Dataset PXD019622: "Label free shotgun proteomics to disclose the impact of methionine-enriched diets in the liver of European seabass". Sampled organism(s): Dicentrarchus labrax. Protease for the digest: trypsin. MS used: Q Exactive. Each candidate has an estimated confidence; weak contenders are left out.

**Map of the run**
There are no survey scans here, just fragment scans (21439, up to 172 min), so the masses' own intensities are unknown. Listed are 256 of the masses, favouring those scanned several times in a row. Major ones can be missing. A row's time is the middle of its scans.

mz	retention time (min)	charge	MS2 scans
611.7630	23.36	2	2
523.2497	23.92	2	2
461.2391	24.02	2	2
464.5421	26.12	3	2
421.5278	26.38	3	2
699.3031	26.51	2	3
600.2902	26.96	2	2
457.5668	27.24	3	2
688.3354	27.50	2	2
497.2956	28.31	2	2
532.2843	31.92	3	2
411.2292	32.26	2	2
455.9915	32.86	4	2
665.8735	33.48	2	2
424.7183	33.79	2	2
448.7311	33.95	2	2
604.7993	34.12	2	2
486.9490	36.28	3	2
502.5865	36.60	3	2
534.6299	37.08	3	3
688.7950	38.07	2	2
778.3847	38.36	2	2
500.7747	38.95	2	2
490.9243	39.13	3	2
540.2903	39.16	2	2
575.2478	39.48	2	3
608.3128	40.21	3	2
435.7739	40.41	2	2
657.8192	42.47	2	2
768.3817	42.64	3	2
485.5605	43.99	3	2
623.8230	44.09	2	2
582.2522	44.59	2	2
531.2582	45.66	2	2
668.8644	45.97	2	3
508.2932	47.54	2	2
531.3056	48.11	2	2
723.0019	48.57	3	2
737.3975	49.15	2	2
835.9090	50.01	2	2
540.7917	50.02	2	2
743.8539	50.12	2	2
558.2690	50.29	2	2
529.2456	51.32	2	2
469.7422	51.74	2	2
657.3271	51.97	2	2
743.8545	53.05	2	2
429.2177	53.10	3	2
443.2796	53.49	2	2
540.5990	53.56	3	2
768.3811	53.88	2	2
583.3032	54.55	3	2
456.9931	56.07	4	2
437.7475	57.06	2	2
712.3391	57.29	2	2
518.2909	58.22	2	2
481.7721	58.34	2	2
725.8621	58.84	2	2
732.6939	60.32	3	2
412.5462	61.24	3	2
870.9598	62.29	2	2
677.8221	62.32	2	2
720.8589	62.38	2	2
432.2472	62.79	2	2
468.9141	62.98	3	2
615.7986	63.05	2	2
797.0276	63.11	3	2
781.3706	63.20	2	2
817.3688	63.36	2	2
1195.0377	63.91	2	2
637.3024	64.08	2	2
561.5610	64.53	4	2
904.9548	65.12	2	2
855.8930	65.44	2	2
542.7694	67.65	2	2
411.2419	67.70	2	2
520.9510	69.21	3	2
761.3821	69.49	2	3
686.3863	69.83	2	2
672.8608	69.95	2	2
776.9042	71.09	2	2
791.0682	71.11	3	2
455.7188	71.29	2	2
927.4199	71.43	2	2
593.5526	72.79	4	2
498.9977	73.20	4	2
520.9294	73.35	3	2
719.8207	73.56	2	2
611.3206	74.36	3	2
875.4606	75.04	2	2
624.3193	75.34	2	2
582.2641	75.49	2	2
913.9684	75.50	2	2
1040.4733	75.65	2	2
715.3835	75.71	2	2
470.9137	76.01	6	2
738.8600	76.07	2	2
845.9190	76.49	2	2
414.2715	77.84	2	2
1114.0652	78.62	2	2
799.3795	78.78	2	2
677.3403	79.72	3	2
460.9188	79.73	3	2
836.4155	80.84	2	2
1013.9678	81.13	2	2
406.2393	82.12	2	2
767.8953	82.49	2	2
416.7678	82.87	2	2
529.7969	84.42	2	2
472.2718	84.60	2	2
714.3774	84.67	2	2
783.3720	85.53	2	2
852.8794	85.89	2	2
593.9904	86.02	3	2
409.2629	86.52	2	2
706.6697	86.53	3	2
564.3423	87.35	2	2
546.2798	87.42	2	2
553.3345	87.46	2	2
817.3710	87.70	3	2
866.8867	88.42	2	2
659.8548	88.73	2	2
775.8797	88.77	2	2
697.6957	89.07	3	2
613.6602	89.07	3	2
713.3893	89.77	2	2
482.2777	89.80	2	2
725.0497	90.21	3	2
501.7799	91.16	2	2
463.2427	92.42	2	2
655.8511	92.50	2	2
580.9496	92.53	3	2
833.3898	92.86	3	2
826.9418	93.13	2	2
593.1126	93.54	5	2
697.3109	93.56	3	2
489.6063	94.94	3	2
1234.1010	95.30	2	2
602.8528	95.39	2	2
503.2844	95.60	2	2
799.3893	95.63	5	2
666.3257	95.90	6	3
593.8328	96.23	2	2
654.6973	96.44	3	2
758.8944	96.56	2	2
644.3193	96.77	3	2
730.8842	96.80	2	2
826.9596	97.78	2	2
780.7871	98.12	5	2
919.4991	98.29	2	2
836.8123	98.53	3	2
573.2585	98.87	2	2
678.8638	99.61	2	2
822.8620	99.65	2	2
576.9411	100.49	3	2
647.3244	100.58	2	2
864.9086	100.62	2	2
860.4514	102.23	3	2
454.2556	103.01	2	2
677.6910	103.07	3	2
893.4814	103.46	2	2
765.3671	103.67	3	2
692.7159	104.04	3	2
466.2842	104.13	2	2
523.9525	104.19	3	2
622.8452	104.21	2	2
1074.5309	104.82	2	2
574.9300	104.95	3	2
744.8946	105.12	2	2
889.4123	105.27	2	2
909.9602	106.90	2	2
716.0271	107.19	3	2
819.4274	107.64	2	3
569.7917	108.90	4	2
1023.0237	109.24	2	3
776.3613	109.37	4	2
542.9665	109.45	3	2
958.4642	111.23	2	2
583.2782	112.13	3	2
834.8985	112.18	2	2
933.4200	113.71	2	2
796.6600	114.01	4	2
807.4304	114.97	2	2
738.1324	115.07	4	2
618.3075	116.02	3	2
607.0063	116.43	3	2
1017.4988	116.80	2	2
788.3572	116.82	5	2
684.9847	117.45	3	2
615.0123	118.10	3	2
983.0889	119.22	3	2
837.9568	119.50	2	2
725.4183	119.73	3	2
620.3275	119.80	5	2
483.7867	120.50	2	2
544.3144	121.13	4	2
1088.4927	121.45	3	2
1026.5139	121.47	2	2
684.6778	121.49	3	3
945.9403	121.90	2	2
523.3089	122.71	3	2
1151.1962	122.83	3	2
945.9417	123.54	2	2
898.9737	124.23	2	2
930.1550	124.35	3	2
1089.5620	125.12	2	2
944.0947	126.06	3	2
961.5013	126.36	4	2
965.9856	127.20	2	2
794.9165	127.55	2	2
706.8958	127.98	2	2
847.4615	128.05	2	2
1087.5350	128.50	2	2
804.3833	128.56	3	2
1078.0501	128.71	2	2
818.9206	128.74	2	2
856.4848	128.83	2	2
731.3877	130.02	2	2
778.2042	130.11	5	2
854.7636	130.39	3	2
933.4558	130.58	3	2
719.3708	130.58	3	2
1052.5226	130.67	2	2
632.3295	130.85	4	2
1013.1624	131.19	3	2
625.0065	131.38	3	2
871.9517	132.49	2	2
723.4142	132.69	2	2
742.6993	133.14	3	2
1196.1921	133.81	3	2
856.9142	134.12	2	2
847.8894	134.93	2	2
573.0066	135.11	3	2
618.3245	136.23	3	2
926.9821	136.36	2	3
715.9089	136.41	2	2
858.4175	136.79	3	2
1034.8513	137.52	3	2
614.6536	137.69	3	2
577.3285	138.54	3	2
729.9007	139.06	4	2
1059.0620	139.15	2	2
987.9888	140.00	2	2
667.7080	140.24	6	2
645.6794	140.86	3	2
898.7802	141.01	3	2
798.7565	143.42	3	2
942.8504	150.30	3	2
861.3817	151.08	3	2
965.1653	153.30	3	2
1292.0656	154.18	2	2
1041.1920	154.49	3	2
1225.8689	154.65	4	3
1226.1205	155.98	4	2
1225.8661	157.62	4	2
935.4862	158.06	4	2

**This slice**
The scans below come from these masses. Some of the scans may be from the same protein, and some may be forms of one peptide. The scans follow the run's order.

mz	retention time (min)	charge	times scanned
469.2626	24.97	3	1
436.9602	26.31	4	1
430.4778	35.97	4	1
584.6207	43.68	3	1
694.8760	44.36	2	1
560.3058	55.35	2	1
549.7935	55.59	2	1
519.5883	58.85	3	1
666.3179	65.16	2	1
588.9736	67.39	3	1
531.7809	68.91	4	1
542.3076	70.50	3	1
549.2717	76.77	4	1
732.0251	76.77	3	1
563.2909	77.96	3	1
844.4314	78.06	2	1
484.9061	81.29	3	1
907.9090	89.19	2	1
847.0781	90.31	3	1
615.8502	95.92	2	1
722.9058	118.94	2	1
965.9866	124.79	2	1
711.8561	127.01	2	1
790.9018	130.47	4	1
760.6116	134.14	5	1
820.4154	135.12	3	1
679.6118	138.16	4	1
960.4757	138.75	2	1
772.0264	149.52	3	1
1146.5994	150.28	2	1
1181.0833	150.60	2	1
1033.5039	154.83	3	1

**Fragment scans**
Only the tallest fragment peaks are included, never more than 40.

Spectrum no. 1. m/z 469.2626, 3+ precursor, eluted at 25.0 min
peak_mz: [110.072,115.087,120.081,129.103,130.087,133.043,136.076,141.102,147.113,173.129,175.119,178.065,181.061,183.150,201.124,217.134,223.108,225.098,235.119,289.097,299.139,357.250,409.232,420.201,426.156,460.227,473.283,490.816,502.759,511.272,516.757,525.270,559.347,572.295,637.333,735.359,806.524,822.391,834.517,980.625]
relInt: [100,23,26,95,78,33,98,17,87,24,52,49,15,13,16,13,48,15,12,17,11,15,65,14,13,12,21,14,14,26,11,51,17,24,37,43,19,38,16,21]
Peak assignments:
  147.11 y1 +K
  357.25 y3 +PL
  980.63 y9
  490.82 y9++
  559.35 y10++ +H
  289.10 b2 +C(+57.02)Q
  426.16 b3 +H
  420.20 b7++
  525.27 b9++ +PL
  129.10 y1-H2O
  130.09 y1-NH3
  516.76 b9-NH3++
  133.04 a1
  110.07 imm(H)
Match: C(+57.02)QHSLGRPLPLK (prob. 0.90)
Source protein: phosphoenolpyruvate carboxykinase (GTP) (pck2, A0A8C4DW15)

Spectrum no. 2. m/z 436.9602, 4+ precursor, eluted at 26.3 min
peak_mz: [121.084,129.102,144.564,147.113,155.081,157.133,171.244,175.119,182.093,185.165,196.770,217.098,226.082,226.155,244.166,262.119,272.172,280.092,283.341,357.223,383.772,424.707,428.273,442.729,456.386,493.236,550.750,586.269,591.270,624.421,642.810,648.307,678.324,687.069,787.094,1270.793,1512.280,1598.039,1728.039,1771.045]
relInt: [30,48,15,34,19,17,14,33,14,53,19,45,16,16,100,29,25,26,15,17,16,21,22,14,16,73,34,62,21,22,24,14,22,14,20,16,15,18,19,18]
Peak assignments:
  175.12 y1 +R
  272.17 y2 +P
  428.27 y3 +R
  424.71 y7++
  493.24 y8++ +H
  550.75 y9++ +D
  586.27 y10++ +A
  642.81 y11++ +L
  678.32 y12++ +A
  262.12 b2 +FN
Match: FNQALADHSMSDRPR (prob. 0.99)
Source protein: SRP receptor subunit alpha (srpra, A0A8C4EMB8)

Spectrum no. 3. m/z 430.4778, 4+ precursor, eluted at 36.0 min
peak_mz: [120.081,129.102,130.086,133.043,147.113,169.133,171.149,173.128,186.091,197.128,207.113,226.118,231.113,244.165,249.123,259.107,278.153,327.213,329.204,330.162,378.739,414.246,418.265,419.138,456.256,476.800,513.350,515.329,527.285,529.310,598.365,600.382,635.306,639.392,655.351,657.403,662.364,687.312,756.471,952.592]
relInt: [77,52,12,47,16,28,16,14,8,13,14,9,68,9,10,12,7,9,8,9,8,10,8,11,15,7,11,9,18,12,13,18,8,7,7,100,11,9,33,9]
Peak assignments:
  147.11 y1 +K
  244.17 y2 +P
  513.35 y4 +LR
  600.38 y5 +S
  657.40 y6 +G
  329.20 y6++
  756.47 y7 +V
  378.74 y7++
  952.59 y9 +PV
  476.80 y9++
  598.37 y11++ +DK
  129.10 y1-H2O
  130.09 y1-NH3
  639.39 y6-H2O
  259.11 b2-H2O
  419.14 b3-H2O
  249.12 a2
  169.13 internal-PV-CO
  197.13 internal-PV
  414.25 internal-GSLR
  120.08 imm(F)
  133.04 imm(C(cam))
Match: EFC(+57.02)SDKPVVGSLRPK (prob. 0.99)
Source protein: Acyl-coenzyme A oxidase (A0A8C4GXS4)

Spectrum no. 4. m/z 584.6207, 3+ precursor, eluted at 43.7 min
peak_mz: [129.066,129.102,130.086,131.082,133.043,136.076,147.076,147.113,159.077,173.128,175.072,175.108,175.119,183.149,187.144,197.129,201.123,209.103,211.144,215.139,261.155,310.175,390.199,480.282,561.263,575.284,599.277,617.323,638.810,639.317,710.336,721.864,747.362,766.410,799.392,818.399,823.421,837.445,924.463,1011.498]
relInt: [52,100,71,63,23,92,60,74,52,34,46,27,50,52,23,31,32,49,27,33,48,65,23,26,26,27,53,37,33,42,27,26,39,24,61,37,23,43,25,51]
Peak assignments: none
Match: not identified

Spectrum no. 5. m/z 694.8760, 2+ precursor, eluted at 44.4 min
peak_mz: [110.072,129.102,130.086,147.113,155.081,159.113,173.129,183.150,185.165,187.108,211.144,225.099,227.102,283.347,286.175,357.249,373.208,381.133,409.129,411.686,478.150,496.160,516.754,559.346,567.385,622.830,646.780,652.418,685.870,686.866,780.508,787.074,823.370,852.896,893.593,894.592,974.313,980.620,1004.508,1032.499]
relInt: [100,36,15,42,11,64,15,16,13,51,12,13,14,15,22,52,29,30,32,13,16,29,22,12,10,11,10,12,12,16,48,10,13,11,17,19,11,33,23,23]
Against scan 1, the neutral mass is about 17.03 Da lighter. Recurring here: scan 1's y1, y3, y9 and y10++. Moved by the same mass, divided by the ion's charge: that scan's b3 to 409.13, b7++ to 411.69, b9++ to 516.75.
Peak assignments:
  147.11 y1 +K
  357.25 y3 +PL
  567.39 y5 +PL
  780.51 y7 +GR
  893.59 y8 +L
  980.62 y9 +S
  559.35 y10++ +H
  409.13 b3 +C(+57.02)Q(-17.03)H
  496.16 b4 +S
  411.69 b7++ +LGR
  1032.50 b9 +PL
  516.75 b9++
  129.10 y1-H2O
  130.09 y1-NH3
  478.15 b4-H2O
  381.13 a3
  1004.51 a9
  685.87 prec-H2O++
  183.15 internal-PL-CO
  211.14 internal-PL
  225.10 internal-HS
  110.07 imm(H)
  894.59 y8 iso1
Match: C(+57.02)Q(-17.03)HSLGRPLPLK (prob. 0.90)
Source protein: phosphoenolpyruvate carboxykinase (GTP) (pck2, A0A8C4DW15)

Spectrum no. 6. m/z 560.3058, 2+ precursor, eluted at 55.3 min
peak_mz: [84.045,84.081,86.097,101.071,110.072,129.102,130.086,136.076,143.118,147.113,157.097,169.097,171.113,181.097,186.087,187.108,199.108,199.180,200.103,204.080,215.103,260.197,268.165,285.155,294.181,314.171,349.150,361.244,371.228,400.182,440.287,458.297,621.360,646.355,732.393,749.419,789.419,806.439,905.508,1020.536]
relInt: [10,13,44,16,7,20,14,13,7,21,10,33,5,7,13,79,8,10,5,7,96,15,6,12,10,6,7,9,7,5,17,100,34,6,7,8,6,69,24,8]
Peak assignments:
  147.11 y1 +K
  260.20 y2 +I
  361.24 y3 +T
  458.30 y4 +P
  621.36 y5 +Y
  749.42 y6 +Q
  806.44 y7 +G
  905.51 y8 +V
  1020.54 y9 +D
  215.10 b2 +VD
  314.17 b3 +V
  129.10 y1-H2O
  130.09 y1-NH3
  440.29 y4-H2O
  732.39 y6-NH3
  789.42 y7-NH3
  187.11 a2
  157.10 internal-VG
  171.11 internal-PT-CO
  181.10 internal-PT-H2O
  186.09 internal-GQ
  199.11 internal-PT
  285.16 internal-VGQ
  349.15 internal-GQY
  400.18 internal-DVGQ
  84.05 imm(Q-NH3)
  84.08 imm(K-NH3)
  86.10 imm(L/I)
  101.07 imm(Q)
  136.08 imm(Y)
Match: VDVGQYPTIK (prob. 0.99)
Source protein: Maleylacetoacetate isomerase (gstz1, A0A8P4G375)

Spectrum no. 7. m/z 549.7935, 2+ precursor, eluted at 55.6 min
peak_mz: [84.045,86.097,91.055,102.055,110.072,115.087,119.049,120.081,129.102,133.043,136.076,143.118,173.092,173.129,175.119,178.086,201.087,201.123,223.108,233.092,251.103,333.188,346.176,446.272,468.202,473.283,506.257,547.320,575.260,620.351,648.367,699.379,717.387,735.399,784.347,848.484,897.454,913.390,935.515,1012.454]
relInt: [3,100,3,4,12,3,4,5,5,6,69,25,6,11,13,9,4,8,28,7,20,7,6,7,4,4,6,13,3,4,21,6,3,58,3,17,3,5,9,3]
Peak assignments:
  175.12 y1 +R
  333.19 y3 +SA
  446.27 y4 +L
  547.32 y5 +T
  648.37 y6 +T
  735.40 y7 +S
  848.48 y8 +I
  935.52 y9 +S
  251.10 b2 +YS
  717.39 y7-H2O
  233.09 b2-H2O
  346.18 b3-H2O
  223.11 a2
  173.13 internal-SI-CO
  201.12 internal-SI
  86.10 imm(L/I)
  136.08 imm(Y)
Match: YSISTTLSAR (prob. 0.99)
Source protein: Uncharacterized protein (myg1, A0A8C4F4U6)

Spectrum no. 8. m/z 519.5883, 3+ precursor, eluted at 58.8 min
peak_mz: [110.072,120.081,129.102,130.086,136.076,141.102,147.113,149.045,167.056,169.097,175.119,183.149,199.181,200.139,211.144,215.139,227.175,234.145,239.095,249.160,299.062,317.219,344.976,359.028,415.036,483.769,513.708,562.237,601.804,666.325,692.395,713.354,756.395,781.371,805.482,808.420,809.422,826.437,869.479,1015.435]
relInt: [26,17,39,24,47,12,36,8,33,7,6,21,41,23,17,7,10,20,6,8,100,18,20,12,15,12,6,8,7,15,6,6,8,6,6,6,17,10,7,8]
Peak assignments:
  147.11 y1 +K
  234.15 y2 +S
  562.24 b5
  513.71 b8++ +YWD
  129.10 y1-H2O
  130.09 y1-NH3
  110.07 imm(H)
  136.08 imm(Y)
Match: HGTEHYWDLALSK (prob. 0.90)
Source protein: U4/U6 small nuclear ribonucleoprotein Prp3 (A0A8C4EN88)

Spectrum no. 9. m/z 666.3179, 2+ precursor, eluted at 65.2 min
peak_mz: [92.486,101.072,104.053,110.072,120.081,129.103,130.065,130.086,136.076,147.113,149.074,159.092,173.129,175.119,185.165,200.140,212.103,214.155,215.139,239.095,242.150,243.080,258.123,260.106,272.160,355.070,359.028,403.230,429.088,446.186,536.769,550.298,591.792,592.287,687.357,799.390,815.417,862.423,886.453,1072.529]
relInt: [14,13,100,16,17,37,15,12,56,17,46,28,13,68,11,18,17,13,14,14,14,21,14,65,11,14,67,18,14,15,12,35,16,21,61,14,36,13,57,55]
Peak assignments:
  175.12 y1 +R
  403.23 y3 +ID
  550.30 y4 +F
  687.36 y5 +H
  815.42 y6 +Q
  886.45 y7 +A
  1072.53 y8 +W
  536.77 y8++
  260.11 b2 +MQ
  446.19 b3 +W
  591.79 y9-H2O++
  592.29 y9-NH3++
  243.08 b2-NH3
  258.12 internal-WA
  101.07 imm(Q)
  104.05 imm(M)
  110.07 imm(H)
  120.08 imm(F)
  159.09 imm(W)
Match: MQWAQHFIDR (prob. 0.99)
Source protein: Maleylacetoacetate isomerase (gstz1, A0A8P4G375)

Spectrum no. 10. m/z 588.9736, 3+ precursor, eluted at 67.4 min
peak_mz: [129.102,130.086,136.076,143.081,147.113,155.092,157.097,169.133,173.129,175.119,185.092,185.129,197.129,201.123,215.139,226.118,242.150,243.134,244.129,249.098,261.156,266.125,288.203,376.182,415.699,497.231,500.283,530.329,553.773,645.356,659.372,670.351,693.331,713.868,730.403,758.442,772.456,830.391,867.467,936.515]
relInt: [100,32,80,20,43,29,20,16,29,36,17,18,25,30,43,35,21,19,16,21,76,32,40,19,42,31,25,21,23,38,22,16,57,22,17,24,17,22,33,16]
Peak assignments:
  147.11 y1 +K
  261.16 y2 +N
  376.18 y3 +N(+0.98)
  659.37 y6 +ALV
  772.46 y7 +L
  266.13 b2 +HQ
  693.33 b6
  830.39 b7 +H
  415.70 b7++
  497.23 b8++ +Y
  553.77 b9++ +L
  129.10 y1-H2O
  130.09 y1-NH3
  244.13 y2-NH3
  249.10 b2-NH3
  185.13 internal-LA
  242.15 internal-QI
  136.08 imm(Y)
Match: HQAQIDHYLALVN(+0.98)NK (prob. 0.95)
Source protein: Reticulon (LOC127350257, A0A8P4G919)

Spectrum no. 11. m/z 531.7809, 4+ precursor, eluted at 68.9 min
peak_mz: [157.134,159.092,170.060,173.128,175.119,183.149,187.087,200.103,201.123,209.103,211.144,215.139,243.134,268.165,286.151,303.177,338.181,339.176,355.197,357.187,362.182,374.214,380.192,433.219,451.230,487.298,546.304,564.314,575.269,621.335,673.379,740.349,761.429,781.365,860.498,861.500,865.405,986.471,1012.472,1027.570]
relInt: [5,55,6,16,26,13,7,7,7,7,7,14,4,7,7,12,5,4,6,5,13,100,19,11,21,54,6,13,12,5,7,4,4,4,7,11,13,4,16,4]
Peak assignments:
  175.12 y1 +R
  303.18 y2 +Q
  374.21 y3 +A
  487.30 y4 +I
  673.38 y5 +W
  1027.57 y9
  243.13 b2 +EI
  380.19 b3 +H
  451.23 b4 +A
  564.31 b5 +I
  621.34 b6 +G
  781.37 b7 +C(+57.02)
  286.15 y2-NH3
  357.19 y3-NH3
  362.18 b3-H2O
  433.22 b4-H2O
  546.30 b5-H2O
  215.14 a2
  183.15 internal-PL-CO
  200.10 internal-AQ
  209.10 internal-HA
  211.14 internal-PL
  268.17 internal-PLG
  355.20 internal-PLGS
  159.09 imm(W)
Match: EIHAIGC(+57.02)TSKPLGSWIAQR (prob. 0.99)
Source protein: Acyl-coenzyme A oxidase (A0A8C4GXS4)

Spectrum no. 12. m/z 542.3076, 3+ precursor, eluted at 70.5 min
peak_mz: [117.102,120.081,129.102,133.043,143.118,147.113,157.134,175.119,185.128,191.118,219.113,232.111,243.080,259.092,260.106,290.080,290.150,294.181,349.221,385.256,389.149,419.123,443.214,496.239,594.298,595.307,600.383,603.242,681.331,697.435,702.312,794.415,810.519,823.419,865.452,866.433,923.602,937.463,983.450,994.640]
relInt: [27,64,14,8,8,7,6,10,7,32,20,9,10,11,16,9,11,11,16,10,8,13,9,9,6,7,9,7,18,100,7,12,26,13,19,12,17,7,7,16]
Peak assignments:
  175.12 y1 +R
  385.26 y3 +PL
  600.38 y5 +SK
  697.44 y6 +P
  349.22 y6++
  810.52 y7 +I
  923.60 y8 +I
  994.64 y9 +A
  260.11 b2 +VC(+57.02)
  389.15 b3 +E
  702.31 b6 +EIA
  232.11 a2
  419.12 internal-C(+57.02)EE
  443.21 internal-EEIA
  133.04 imm(C(cam))
Match: VC(+57.02)EEIAIIPSKPLR (prob. 0.99)
Source protein: Small ribosomal subunit protein eS17 (LOC127351145, A0A8C4I140)

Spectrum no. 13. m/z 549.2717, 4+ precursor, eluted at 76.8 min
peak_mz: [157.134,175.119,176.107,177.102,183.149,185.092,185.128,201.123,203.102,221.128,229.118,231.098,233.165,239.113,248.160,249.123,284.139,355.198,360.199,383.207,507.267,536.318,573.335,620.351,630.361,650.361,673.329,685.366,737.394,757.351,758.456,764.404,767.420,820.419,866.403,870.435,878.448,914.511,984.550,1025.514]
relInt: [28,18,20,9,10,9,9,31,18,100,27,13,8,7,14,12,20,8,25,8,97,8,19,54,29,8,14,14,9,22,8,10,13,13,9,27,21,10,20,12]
Peak assignments:
  248.16 y2 +TK
  630.36 y5 +PWV
  758.46 y6 +K
  984.55 y8 +PE
  249.12 b2 +TF
  221.13 a2
  355.20 internal-PEK
  383.21 internal-PWV
  737.39 internal-PEKPWV
Match: TFTESFHSLC(+57.02)PEKPWVTK (prob. 0.90)
Source protein: Uncharacterized protein (myg1, A0A8C4F4U6)

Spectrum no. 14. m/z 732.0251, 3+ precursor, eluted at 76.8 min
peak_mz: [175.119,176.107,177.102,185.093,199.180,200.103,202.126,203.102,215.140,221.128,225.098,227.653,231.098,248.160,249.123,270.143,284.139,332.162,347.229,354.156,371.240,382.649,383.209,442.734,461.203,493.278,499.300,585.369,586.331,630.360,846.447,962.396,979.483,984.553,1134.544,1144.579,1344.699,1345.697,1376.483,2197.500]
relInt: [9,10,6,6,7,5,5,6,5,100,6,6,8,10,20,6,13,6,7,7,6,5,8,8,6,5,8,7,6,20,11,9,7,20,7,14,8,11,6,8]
The same neutral mass as scan 13, at another charge and at about the same time. Shared peaks include that scan's b2, y2, y5 and y8.
Peak assignments:
  248.16 y2 +TK
  347.23 y3 +V
  630.36 y5 +PW
  984.55 y8 +PEK
  1144.58 y9 +C(+57.02)
  1344.70 y11 +SL
  249.12 b2 +TF
  332.16 b3-H2O
  461.20 b4-H2O
  221.13 a2
  203.10 internal-TE-CO
  225.10 internal-HS
  231.10 internal-TE
  284.14 internal-PW
  383.21 internal-PWV
  1345.70 y11 iso1
Match: TFTESFHSLC(+57.02)PEKPWVTK (prob. 0.90)
Source protein: Uncharacterized protein (myg1, A0A8C4F4U6)

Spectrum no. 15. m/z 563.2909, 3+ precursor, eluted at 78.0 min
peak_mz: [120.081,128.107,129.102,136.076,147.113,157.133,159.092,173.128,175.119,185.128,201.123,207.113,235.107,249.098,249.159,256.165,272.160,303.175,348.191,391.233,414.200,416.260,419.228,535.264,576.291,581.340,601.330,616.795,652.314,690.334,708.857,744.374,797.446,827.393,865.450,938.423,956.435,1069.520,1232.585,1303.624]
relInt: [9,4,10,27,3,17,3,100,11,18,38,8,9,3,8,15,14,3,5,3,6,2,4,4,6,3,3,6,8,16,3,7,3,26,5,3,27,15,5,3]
Peak assignments:
  175.12 y1 +R
  303.18 y2 +Q
  416.26 y3 +L
  576.29 y4 +C(+57.02)
  690.33 y5 +N
  827.39 y6 +H
  414.20 y6++
  956.44 y7 +E
  1069.52 y8 +I
  535.26 y8++
  1232.59 y9 +Y
  616.80 y9++
  1303.62 y10 +A
  652.31 y10++
  708.86 y11++ +L
  744.37 y12++ +A
  201.12 b2 +SL
  272.16 b3 +A
  938.42 y7-H2O
  601.33 b6-H2O
  173.13 a2
  157.13 internal-LA-CO
  185.13 internal-LA
  207.11 internal-AY-CO
  235.11 internal-AY
  256.17 internal-ALA
  348.19 internal-LAY
  419.23 internal-ALAY
  136.08 imm(Y)
Match: SLALAYIEHNC(+57.02)LQR (prob. 0.99)
Source protein: Acyl-coenzyme A oxidase (A0A8C4GXS4)

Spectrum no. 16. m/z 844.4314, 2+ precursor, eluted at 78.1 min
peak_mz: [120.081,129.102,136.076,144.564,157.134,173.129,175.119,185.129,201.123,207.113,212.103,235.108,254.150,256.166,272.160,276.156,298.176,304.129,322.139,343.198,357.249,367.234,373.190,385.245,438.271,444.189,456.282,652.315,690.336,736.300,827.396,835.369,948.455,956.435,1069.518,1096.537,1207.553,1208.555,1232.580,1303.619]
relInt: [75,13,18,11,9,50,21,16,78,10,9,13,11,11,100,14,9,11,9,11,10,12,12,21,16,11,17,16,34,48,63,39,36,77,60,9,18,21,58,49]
The same neutral mass as scan 15, at another charge and at about the same time. The peaks in common include scan 15's y1, y5, y6, y7, y8, y9, y10 and y10++.
Peak assignments:
  175.12 y1 +R
  690.34 y5
  827.40 y6 +H
  956.44 y7 +E
  1069.52 y8 +I
  1232.58 y9 +Y
  1303.62 y10 +A
  652.32 y10++
  201.12 b2 +SL
  272.16 b3 +A
  385.25 b4 +L
  456.28 b5 +A
  254.15 b3-H2O
  367.23 b4-H2O
  438.27 b5-H2O
  173.13 a2
  357.25 a4
  157.13 internal-LA-CO
  185.13 internal-LA
  207.11 internal-AY-CO
  235.11 internal-AY
  256.17 internal-ALA
  136.08 imm(Y)
Match: SLALAYIEHNC(+57.02)LQR (prob. 0.99)
Source protein: Acyl-coenzyme A oxidase (A0A8C4GXS4)

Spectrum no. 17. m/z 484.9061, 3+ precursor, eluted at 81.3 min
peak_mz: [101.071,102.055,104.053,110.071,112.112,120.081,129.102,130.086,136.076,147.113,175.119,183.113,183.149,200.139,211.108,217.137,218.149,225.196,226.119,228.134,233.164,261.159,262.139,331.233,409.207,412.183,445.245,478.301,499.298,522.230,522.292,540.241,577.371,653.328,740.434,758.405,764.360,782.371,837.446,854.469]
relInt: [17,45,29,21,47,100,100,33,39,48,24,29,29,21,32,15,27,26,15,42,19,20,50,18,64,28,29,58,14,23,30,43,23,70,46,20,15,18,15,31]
Peak assignments:
  147.11 y1 +K
  262.14 y2 +D
  409.21 y3 +F
  522.29 y4 +L
  653.33 y5 +M
  782.37 y6 +E
  129.10 y1-H2O
  130.09 y1-NH3
  764.36 y6-H2O
  412.18 b4-H2O
  540.24 b5-H2O
  102.06 a1
  233.16 internal-LF-CO
  261.16 internal-LF
  101.07 imm(Q)
  104.05 imm(M)
  120.08 imm(F)
Match: EGDKQLEMLFDK (prob. 0.99)
Source protein: Uncharacterized protein (myg1, A0A8C4F4U6)
Another precursor seems to contribute: LNYVFLAK/2 at m/z 484.28, with y2 218.15, b2 228.13, y3 331.23, y4 478.30, y5 577.37, y6 740.43

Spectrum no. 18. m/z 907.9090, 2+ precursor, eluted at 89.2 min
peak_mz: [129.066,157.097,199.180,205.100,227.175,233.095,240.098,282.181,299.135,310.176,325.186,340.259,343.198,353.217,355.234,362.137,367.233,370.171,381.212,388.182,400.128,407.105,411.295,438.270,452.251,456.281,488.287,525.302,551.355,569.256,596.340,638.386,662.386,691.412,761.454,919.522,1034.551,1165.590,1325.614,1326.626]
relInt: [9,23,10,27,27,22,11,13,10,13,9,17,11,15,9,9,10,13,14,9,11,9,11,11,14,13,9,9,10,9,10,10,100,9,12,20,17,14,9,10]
Peak assignments:
  310.18 y2 +YK
  381.21 y3 +A
  452.25 y4 +A
  662.39 y6 +PL
  761.45 y7 +V
  919.52 y9 +SA
  1034.55 y10 +D
  1165.59 y11 +M
  1325.61 y12 +C(+57.02)
  233.10 b2 +TM
  362.14 b3 +E
  205.10 a2
  282.18 internal-PLA
  353.22 internal-PLAA
  407.11 internal-C(+57.02)MD
  1326.63 y12 iso1
Match: TMEQC(+57.02)MDSAVPLAAYK (prob. 0.99)
Source protein: Acyl-coenzyme A oxidase (A0A8C4GXS4)

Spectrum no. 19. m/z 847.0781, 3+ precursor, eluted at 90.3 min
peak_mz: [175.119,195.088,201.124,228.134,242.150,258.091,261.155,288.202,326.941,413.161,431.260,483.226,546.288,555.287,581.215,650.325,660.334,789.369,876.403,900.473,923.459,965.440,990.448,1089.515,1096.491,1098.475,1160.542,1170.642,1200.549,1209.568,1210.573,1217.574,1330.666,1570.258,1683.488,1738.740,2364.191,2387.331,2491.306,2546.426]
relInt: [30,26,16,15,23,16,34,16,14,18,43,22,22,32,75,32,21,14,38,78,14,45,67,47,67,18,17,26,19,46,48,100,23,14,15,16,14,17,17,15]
Peak assignments:
  261.16 y2 +NK
  431.26 y4 +GI
  546.29 y5 +D
  660.33 y6 +N
  789.37 y7 +E
  876.40 y8 +S
  990.45 y9 +N
  1089.52 y10 +V
  1160.54 y11 +A
  1217.57 y12 +G
  1330.67 y13 +I
  195.09 b2 +GH
  650.33 b6
  965.44 b9 +SNN
  483.23 b9++
  1096.49 b10 +M
  1209.57 b11 +L
  1200.55 y12-NH3
  201.12 internal-IS
  228.13 internal-NI
  242.15 internal-IGA
  1210.57 b11 iso1
Match: GHLDNISNNMLIGAVNSENDGINK (prob. 0.99)
Source protein: a variant or close relative of Aconitate hydratase, mitochondrial (LOC127356333, A0A8C4EIJ2)

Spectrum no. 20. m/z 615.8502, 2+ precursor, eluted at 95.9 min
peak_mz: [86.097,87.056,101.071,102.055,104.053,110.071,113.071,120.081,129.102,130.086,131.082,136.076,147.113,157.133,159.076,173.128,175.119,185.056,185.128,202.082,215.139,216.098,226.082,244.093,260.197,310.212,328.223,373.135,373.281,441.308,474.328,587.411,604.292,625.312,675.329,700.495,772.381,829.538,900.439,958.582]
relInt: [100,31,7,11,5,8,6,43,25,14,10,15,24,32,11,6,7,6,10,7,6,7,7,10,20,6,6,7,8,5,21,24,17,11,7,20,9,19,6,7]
Peak assignments:
  147.11 y1 +K
  260.20 y2 +L
  373.28 y3 +I
  474.33 y4 +T
  587.41 y5 +L
  700.50 y6 +I
  829.54 y7 +E
  958.58 y8 +E
  159.08 b2 +AS
  129.10 y1-H2O
  130.09 y1-NH3
  131.08 a2
  202.08 internal-SN
  215.14 internal-LT
  216.10 internal-NE-CO
  226.08 internal-NE-H2O
  244.09 internal-NE
  310.21 internal-ILT-H2O
  328.22 internal-ILT
  373.14 internal-NEE
  441.31 internal-ILTI
  86.10 imm(L/I)
  87.06 imm(N)
  102.06 imm(E)
Match: ASNEEILTILK (prob. 0.99)
Source protein: MIF4G domain-containing protein (LOC127374963, A0A8C4EF64)

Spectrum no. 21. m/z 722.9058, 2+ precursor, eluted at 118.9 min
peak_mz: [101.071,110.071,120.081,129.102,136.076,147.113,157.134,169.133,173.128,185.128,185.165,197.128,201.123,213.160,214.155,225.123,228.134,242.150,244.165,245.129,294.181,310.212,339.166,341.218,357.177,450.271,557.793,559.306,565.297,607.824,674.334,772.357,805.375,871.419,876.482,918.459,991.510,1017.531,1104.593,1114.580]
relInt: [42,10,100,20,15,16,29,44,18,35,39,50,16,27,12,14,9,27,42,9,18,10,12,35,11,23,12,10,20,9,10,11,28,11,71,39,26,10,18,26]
Peak assignments:
  147.11 y1 +K
  294.18 y2 +F
  450.27 y4 +GV
  565.30 y5 +D
  876.48 y8 +PTI
  991.51 y9 +D
  1104.59 y10 +L
  213.16 b2 +VL
  341.22 b3 +Q
  129.10 y1-H2O
  607.82 y11-H2O++
  185.17 a2
  214.16 internal-LQ-CO
  242.15 internal-LQ
  357.18 internal-QLD
  101.07 imm(Q)
  120.08 imm(F)
Match: VLQLDPTIDGVFK (prob. 0.99)
Source protein: V-type proton ATPase subunit a (atp6v0a1a, A0A8C4NTL9)

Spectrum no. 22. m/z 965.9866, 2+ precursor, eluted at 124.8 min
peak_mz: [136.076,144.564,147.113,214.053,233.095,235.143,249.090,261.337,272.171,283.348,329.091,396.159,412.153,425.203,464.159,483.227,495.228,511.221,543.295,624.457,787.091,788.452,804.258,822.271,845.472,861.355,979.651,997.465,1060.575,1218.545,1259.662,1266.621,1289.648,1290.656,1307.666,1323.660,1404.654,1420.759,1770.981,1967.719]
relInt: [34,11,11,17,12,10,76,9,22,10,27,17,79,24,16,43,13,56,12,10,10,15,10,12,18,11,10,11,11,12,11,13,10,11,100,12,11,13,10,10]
Peak assignments:
  147.11 y1 +K
  788.45 y8
  845.47 y9 +G
  1307.67 y13
  1420.76 y14 +I
  249.09 b2 +TM(+15.99)
  412.15 b3 +Y
  511.22 b4 +V
  1289.65 y13-H2O
  483.23 a4
  136.08 imm(Y)
  1290.66 y13-H2O iso1
Match: TM(+15.99)YVIPFSMGPVGSTLSK (prob. 0.90)
Source protein: phosphoenolpyruvate carboxykinase (GTP) (pck2, A0A8C4DW15)

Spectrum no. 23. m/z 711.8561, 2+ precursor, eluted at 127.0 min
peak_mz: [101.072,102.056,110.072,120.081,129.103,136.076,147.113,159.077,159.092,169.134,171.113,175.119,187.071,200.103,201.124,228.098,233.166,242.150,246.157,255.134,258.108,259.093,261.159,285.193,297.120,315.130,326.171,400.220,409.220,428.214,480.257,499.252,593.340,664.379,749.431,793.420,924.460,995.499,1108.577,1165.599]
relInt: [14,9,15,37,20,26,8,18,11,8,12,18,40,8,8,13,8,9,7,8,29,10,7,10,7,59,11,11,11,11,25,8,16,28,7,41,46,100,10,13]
Peak assignments:
  175.12 y1 +R
  246.16 y2 +A
  409.22 y3 +Y
  480.26 y4 +A
  593.34 y5 +I
  664.38 y6 +A
  793.42 y7 +E
  924.46 y8 +M
  995.50 y9 +A
  1108.58 y10 +I
  1165.60 y11 +G
  187.07 b2 +DA
  258.11 b3 +A
  315.13 b4 +G
  428.21 b5 +I
  499.25 b6 +A
  297.12 b4-H2O
  159.08 a2
  400.22 a5
  171.11 internal-GI
  200.10 internal-AAG
  242.15 internal-AGI
  102.06 imm(E)
  136.08 imm(Y)
Match: DAAGIAMEAIAYAR (prob. 0.99)
Source protein: SRP receptor subunit alpha (srpra, A0A8C4EMB8)

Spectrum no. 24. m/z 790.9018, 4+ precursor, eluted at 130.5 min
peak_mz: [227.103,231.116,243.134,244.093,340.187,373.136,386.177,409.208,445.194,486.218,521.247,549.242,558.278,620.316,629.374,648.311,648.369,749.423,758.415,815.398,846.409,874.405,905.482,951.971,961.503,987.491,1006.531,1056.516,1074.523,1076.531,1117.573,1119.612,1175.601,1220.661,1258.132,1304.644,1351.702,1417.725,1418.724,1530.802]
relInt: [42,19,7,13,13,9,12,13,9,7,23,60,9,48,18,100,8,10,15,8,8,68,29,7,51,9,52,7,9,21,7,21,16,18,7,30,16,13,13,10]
Peak assignments:
  648.37 y5
  749.42 y6 +T
  961.50 y8 +PD
  1076.53 y9 +D
  1175.60 y10 +V
  1304.64 y11 +E
  1417.73 y12 +I
  1530.80 y13 +L
  951.97 y16++ +DQE
  386.18 b3 +RDN
  549.24 b4 +Y
  648.31 b5 +V
  874.41 b7 +PE
  987.49 b8 +I
  1074.52 b9 +S
  1056.52 b9-H2O
  521.25 a4
  620.32 a5
  846.41 a7
  227.10 internal-PE
  243.13 internal-EI
  244.09 internal-DQ
  340.19 internal-PEI
  373.14 internal-DQE
  486.22 internal-LDQE
  1418.72 y12 iso1
Match: RDNYVPEISALDQELIEVDPDTKEMLK (prob. 0.99)
Source protein: Small ribosomal subunit protein eS17 (LOC127351145, A0A8C4I140)

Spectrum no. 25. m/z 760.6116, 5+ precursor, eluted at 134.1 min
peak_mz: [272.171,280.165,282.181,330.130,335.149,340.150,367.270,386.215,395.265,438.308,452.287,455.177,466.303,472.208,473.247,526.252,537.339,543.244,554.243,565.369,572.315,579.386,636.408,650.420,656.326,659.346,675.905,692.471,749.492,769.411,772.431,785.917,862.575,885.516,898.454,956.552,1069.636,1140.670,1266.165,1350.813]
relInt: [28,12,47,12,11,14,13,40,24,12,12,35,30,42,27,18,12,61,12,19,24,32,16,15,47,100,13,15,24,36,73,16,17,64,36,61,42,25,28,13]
Peak assignments:
  335.15 y2 +C(+57.02)R
  543.24 y4 +AH
  656.33 y5 +L
  769.41 y6 +L
  898.45 y7 +E
  340.15 b3-NH3
  455.18 b4-NH3
  554.24 b5-NH3
  330.13 internal-DDV
Match: QIDDVLSVASIKPTVLQVEGHPYLAQVELLAHC(+57.02)R (prob. 0.60)
Source protein: alcohol dehydrogenase (NADP(+)) (akr1a1b, A0A8P4GBU0), if the peptide is right

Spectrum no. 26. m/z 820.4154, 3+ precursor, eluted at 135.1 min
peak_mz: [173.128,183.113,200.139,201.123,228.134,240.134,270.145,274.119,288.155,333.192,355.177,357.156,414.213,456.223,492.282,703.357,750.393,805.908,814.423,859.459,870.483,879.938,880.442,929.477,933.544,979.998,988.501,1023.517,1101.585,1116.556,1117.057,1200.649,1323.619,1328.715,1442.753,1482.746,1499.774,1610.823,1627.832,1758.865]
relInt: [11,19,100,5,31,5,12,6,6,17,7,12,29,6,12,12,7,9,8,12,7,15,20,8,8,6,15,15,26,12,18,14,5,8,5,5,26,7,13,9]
Peak assignments:
  333.19 y2 +WK
  703.36 y5 +PSW
  859.46 y6 +R
  988.50 y7 +E
  1101.59 y8 +L
  1200.65 y9 +V
  1328.72 y10 +Q
  1442.75 y11 +N
  1499.77 y12 +G
  750.39 y12++
  1627.83 y13 +Q
  814.42 y13++
  1758.87 y14 +M
  879.94 y14++
  929.48 y15++ +V
  980.00 y16++ +T
  1023.52 y17++ +S
  1116.56 y18++ +W
  228.13 b2 +NL
  414.21 b3 +W
  1482.75 y12-NH3
  1610.82 y13-NH3
  805.91 y13-NH3++
  200.14 a2
  173.13 internal-TV-CO
  183.11 internal-TV-H2O
  201.12 internal-TV
  270.15 internal-STV-H2O
  274.12 internal-WS
  288.16 internal-STV
  880.44 y14++ iso1
  1117.06 y18++ iso1
Match: NLWSTVMQGNQVLERPSWWK (prob. 0.99)
Source protein: Acyl-coenzyme A oxidase (A0A8C4GXS4)

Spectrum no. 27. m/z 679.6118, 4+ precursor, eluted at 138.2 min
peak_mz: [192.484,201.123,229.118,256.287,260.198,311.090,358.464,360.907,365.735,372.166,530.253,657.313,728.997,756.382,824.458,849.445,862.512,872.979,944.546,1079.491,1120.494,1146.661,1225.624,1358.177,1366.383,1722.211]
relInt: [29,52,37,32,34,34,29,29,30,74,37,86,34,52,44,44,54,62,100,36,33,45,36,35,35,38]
Peak assignments:
  260.20 y2 +LK
  944.55 y8
  824.46 y14++
  872.98 y15++ +P
  372.17 b3 +YAH
  657.31 b5 +WV
  756.38 b6 +V
Match: YAHWVVSQPPDSYLKPLMTELLK (prob. 0.90)
Source protein: Importin N-terminal domain-containing protein (A0A8P4KL75)

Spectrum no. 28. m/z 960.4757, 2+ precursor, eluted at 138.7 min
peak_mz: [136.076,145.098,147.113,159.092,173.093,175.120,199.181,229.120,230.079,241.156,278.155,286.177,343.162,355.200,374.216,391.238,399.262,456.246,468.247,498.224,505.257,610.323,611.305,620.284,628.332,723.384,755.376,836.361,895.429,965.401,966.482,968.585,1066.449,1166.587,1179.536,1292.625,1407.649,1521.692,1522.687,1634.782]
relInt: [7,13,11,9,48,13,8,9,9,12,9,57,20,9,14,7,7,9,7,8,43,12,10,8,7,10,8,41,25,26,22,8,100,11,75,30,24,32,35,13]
Peak assignments:
  175.12 y1 +R
  374.22 y3 +AQ
  505.26 y4 +M
  620.28 y5 +D
  836.36 y7 +SE
  965.40 y8 +E
  1066.45 y9 +T
  1179.54 y10 +L
  1292.63 y11 +L
  1407.65 y12 +D
  1521.69 y13 +N
  1634.78 y14 +L
  173.09 b2 +TA
  286.18 b3 +L
  399.26 b4 +L
  628.33 b6 +ND
  610.32 b6-H2O
  611.31 b6-NH3
  145.10 a2
  229.12 internal-DL
  230.08 internal-ND
  343.16 internal-LND
  456.25 internal-LLND
  1522.69 y13 iso1
Match: TALLNDLLTESEDMAQR (prob. 0.99)
Source protein: Dynamin-1-like protein (dnm1l, A0A8C4IMG3)

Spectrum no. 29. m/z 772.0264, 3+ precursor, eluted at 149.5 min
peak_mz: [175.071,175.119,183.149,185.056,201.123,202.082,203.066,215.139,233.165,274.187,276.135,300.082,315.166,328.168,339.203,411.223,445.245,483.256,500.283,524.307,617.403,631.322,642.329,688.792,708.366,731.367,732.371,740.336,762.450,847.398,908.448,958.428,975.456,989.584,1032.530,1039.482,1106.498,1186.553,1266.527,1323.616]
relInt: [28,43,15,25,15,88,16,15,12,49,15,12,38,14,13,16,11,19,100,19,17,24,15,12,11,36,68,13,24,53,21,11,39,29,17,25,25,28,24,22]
Peak assignments:
  175.12 y1 +R
  274.19 y2 +V
  500.28 y4 +PE
  631.32 y5 +M
  732.37 y6 +T
  847.40 y7 +D
  975.46 y8 +Q
  1106.50 y9 +M
  1266.53 y10 +C(+57.02)
  202.08 b2 +SN
  315.17 b3 +I
  483.26 y4-NH3
  958.43 y8-NH3
  688.79 y11-H2O++
  185.06 b2-NH3
  642.33 b6-H2O
  215.14 internal-TL
  276.14 internal-FQ
Match: SNIMTLLFQC(+57.02)MQDTMPEVR (prob. 0.99)
Source protein: Importin N-terminal domain-containing protein (A0A8P4KL75)

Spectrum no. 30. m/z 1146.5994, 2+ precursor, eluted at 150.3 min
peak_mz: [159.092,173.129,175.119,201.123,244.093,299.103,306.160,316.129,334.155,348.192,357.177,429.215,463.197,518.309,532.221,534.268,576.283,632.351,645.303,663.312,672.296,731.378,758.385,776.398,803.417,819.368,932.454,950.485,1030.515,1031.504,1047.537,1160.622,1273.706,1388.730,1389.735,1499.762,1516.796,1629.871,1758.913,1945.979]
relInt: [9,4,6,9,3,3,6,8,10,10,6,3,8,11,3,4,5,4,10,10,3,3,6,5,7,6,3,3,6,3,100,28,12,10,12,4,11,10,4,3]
Peak assignments:
  175.12 y1 +R
  518.31 y4 +PVF
  632.35 y5 +N
  803.42 y7 +GN
  950.49 y8 +F
  1047.54 y9 +P
  1160.62 y10 +I
  1273.71 y11 +I
  1388.73 y12 +D
  1516.80 y13 +Q
  1629.87 y14 +L
  1758.91 y15 +E
  201.12 b2 +SI
  348.19 b3 +F
  534.27 b4 +W
  663.31 b5 +E
  776.40 b6 +L
  1030.52 y9-NH3
  1499.76 y13-NH3
  645.30 b5-H2O
  758.39 b6-H2O
  173.13 a2
  244.09 internal-QD
  306.16 internal-FW-CO
  316.13 internal-WE
  334.16 internal-FW
  357.18 internal-LQD
  429.22 internal-WEL
  463.20 internal-FWE
  576.28 internal-IFWE
  159.09 imm(W)
  1389.74 y12 iso1
Match: SIFWELQDIIPFGNNPVFR (prob. 0.99)
Source protein: Delta(24)-sterol reductase (dhcr24, A0A8C4E4I6)

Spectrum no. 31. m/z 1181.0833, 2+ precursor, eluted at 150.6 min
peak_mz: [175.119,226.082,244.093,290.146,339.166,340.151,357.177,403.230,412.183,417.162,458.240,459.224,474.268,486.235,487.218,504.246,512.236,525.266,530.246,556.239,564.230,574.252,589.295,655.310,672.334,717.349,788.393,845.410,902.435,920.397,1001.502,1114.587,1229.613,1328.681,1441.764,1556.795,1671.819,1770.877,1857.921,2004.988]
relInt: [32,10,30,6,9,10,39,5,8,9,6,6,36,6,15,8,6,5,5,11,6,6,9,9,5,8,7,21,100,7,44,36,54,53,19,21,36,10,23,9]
Peak assignments:
  175.12 y1 +R
  290.15 y2 +D
  403.23 y3 +L
  474.27 y4 +A
  589.30 y5 +D
  717.35 y6 +Q
  788.39 y7 +A
  845.41 y8 +G
  902.44 y9 +G
  1001.50 y10 +V
  1114.59 y11 +L
  1229.61 y12 +D
  1328.68 y13 +V
  1441.76 y14 +I
  1556.80 y15 +D
  1671.82 y16 +D
  1770.88 y17 +V
  1857.92 y18 +S
  2004.99 y19 +F
  244.09 b2 +QD
  357.18 b3 +L
  504.25 b4 +F
  920.40 b8
  226.08 b2-H2O
  339.17 b3-H2O
  340.15 b3-NH3
  486.24 b4-H2O
  487.22 b4-NH3
  574.25 b5-NH3
  672.33 b6-H2O
  417.16 internal-SVDD
Match: QDLFSVDDIVDLVGGAQDALDR (prob. 0.99)
Source protein: Reticulon (LOC127350257, A0A8P4G919)

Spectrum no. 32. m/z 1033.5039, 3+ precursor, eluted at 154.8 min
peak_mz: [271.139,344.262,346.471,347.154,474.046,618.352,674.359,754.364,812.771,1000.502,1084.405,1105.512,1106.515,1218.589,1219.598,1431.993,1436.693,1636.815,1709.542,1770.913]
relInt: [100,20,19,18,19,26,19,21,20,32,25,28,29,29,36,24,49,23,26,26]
Peak assignments:
  618.35 y5
  1105.51 y10
  1218.59 y11 +L
  1436.69 y13 +FA
  1636.82 y15 +SL
  271.14 b3 +AQA
  1106.52 y10 iso1
  1219.60 y11 iso1
Match: AQALMDNIDTFIESLFALAGDEDSEVRK (prob. 0.60)
Source protein: a variant or close relative of Importin N-terminal domain-containing protein (A0A8P4KL75), if the peptide is right

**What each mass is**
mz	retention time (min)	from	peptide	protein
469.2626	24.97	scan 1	C(+57.02)QHSLGRPLPLK	pck2
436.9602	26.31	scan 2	FNQALADHSMSDRPR	srpra
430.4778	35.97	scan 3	EFC(+57.02)SDKPVVGSLRPK	Acyl-coenzyme A oxidase (A0A8C4GXS4)
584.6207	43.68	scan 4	unknown	-
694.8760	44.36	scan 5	C(+57.02)Q(-17.03)HSLGRPLPLK	pck2
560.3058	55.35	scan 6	VDVGQYPTIK	gstz1
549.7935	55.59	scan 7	YSISTTLSAR	myg1
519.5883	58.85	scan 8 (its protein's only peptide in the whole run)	HGTEHYWDLALSK	U4/U6 small nuclear ribonucleoprotein Prp3 (A0A8C4EN88) (rests on one peptide)
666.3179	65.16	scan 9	MQWAQHFIDR	gstz1
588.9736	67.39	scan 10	HQAQIDHYLALVN(+0.98)NK	Reticulon (A0A8P4G919)
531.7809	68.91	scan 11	EIHAIGC(+57.02)TSKPLGSWIAQR	Acyl-coenzyme A oxidase (A0A8C4GXS4)
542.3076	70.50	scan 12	VC(+57.02)EEIAIIPSKPLR	Small ribosomal subunit protein eS17 (A0A8C4I140)
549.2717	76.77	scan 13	TFTESFHSLC(+57.02)PEKPWVTK	myg1
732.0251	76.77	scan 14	TFTESFHSLC(+57.02)PEKPWVTK	myg1
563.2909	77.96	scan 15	SLALAYIEHNC(+57.02)LQR	Acyl-coenzyme A oxidase (A0A8C4GXS4)
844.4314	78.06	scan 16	SLALAYIEHNC(+57.02)LQR	Acyl-coenzyme A oxidase (A0A8C4GXS4)
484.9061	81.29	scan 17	EGDKQLEMLFDK	myg1
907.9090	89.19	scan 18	TMEQC(+57.02)MDSAVPLAAYK	Acyl-coenzyme A oxidase (A0A8C4GXS4)
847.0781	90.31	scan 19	GHLDNISNNMLIGAVNSENDGINK	a variant or close relative of Aconitate hydratase, mitochondrial (A0A8C4EIJ2)
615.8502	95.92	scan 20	ASNEEILTILK	MIF4G domain-containing protein (A0A8C4EF64)
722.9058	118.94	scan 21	VLQLDPTIDGVFK	atp6v0a1a
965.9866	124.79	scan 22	TM(+15.99)YVIPFSMGPVGSTLSK	pck2
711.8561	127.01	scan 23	DAAGIAMEAIAYAR	srpra
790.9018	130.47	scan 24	RDNYVPEISALDQELIEVDPDTKEMLK	Small ribosomal subunit protein eS17 (A0A8C4I140)
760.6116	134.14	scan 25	QIDDVLSVASIKPTVLQVEGHPYLAQVELLAHC(+57.02)R (uncertain)	akr1a1b, if the peptide is right
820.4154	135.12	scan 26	NLWSTVMQGNQVLERPSWWK	Acyl-coenzyme A oxidase (A0A8C4GXS4)
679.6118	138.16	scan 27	YAHWVVSQPPDSYLKPLMTELLK	Importin N-terminal domain-containing protein (A0A8P4KL75)
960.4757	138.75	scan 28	TALLNDLLTESEDMAQR	dnm1l
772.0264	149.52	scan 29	SNIMTLLFQC(+57.02)MQDTMPEVR	Importin N-terminal domain-containing protein (A0A8P4KL75)
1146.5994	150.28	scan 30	SIFWELQDIIPFGNNPVFR	dhcr24
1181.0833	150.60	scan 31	QDLFSVDDIVDLVGGAQDALDR	Reticulon (A0A8P4G919)
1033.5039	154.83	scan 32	AQALMDNIDTFIESLFALAGDEDSEVRK (uncertain)	a variant or close relative of Importin N-terminal domain-containing protein (A0A8P4KL75), if the peptide is right

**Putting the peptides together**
- Scans 1, 5 and 22: 2 peptides of phosphoenolpyruvate carboxykinase (GTP) (pck2, A0A8C4DW15). These scans cover residues 167-184 and 222-233 of its 655 residues.
- Scans 2 and 23: 2 peptides of SRP receptor subunit alpha (srpra, A0A8C4EMB8). These scans cover residues 515-528 and 584-598 of its 656 residues.
- Scans 3, 11, 15, 16, 18 and 26: 5 peptides of Acyl-coenzyme A oxidase (A0A8C4GXS4). These scans cover residues 459-477, 564-579, 617-630 and 696-730 of its 731 residues.
- Scans 6 and 9: 2 peptides of Maleylacetoacetate isomerase (gstz1, A0A8P4G375). These scans cover residues 128-137 and 178-187 of its 216 residues.
- Scans 7, 13, 14 and 17: 3 peptides of Uncharacterized protein (myg1, A0A8C4F4U6). These scans cover residues 133-150, 174-185 and 210-219 of its 399 residues.
- Scans 10 and 31: 2 peptides of Reticulon (LOC127350257, A0A8P4G919). These scans cover residues 38-59 and 1006-1020 of its 1040 residues.
- Scans 12 and 24: 2 peptides of Small ribosomal subunit protein eS17 (LOC127351145, A0A8C4I140). These scans cover residues 36-49 and 83-109 of its 136 residues.
- Scans 27 and 29: 2 peptides of Importin N-terminal domain-containing protein (A0A8P4KL75). These scans cover residues 464-486 and 693-711 of its 917 residues. Scan 32 may belong here too.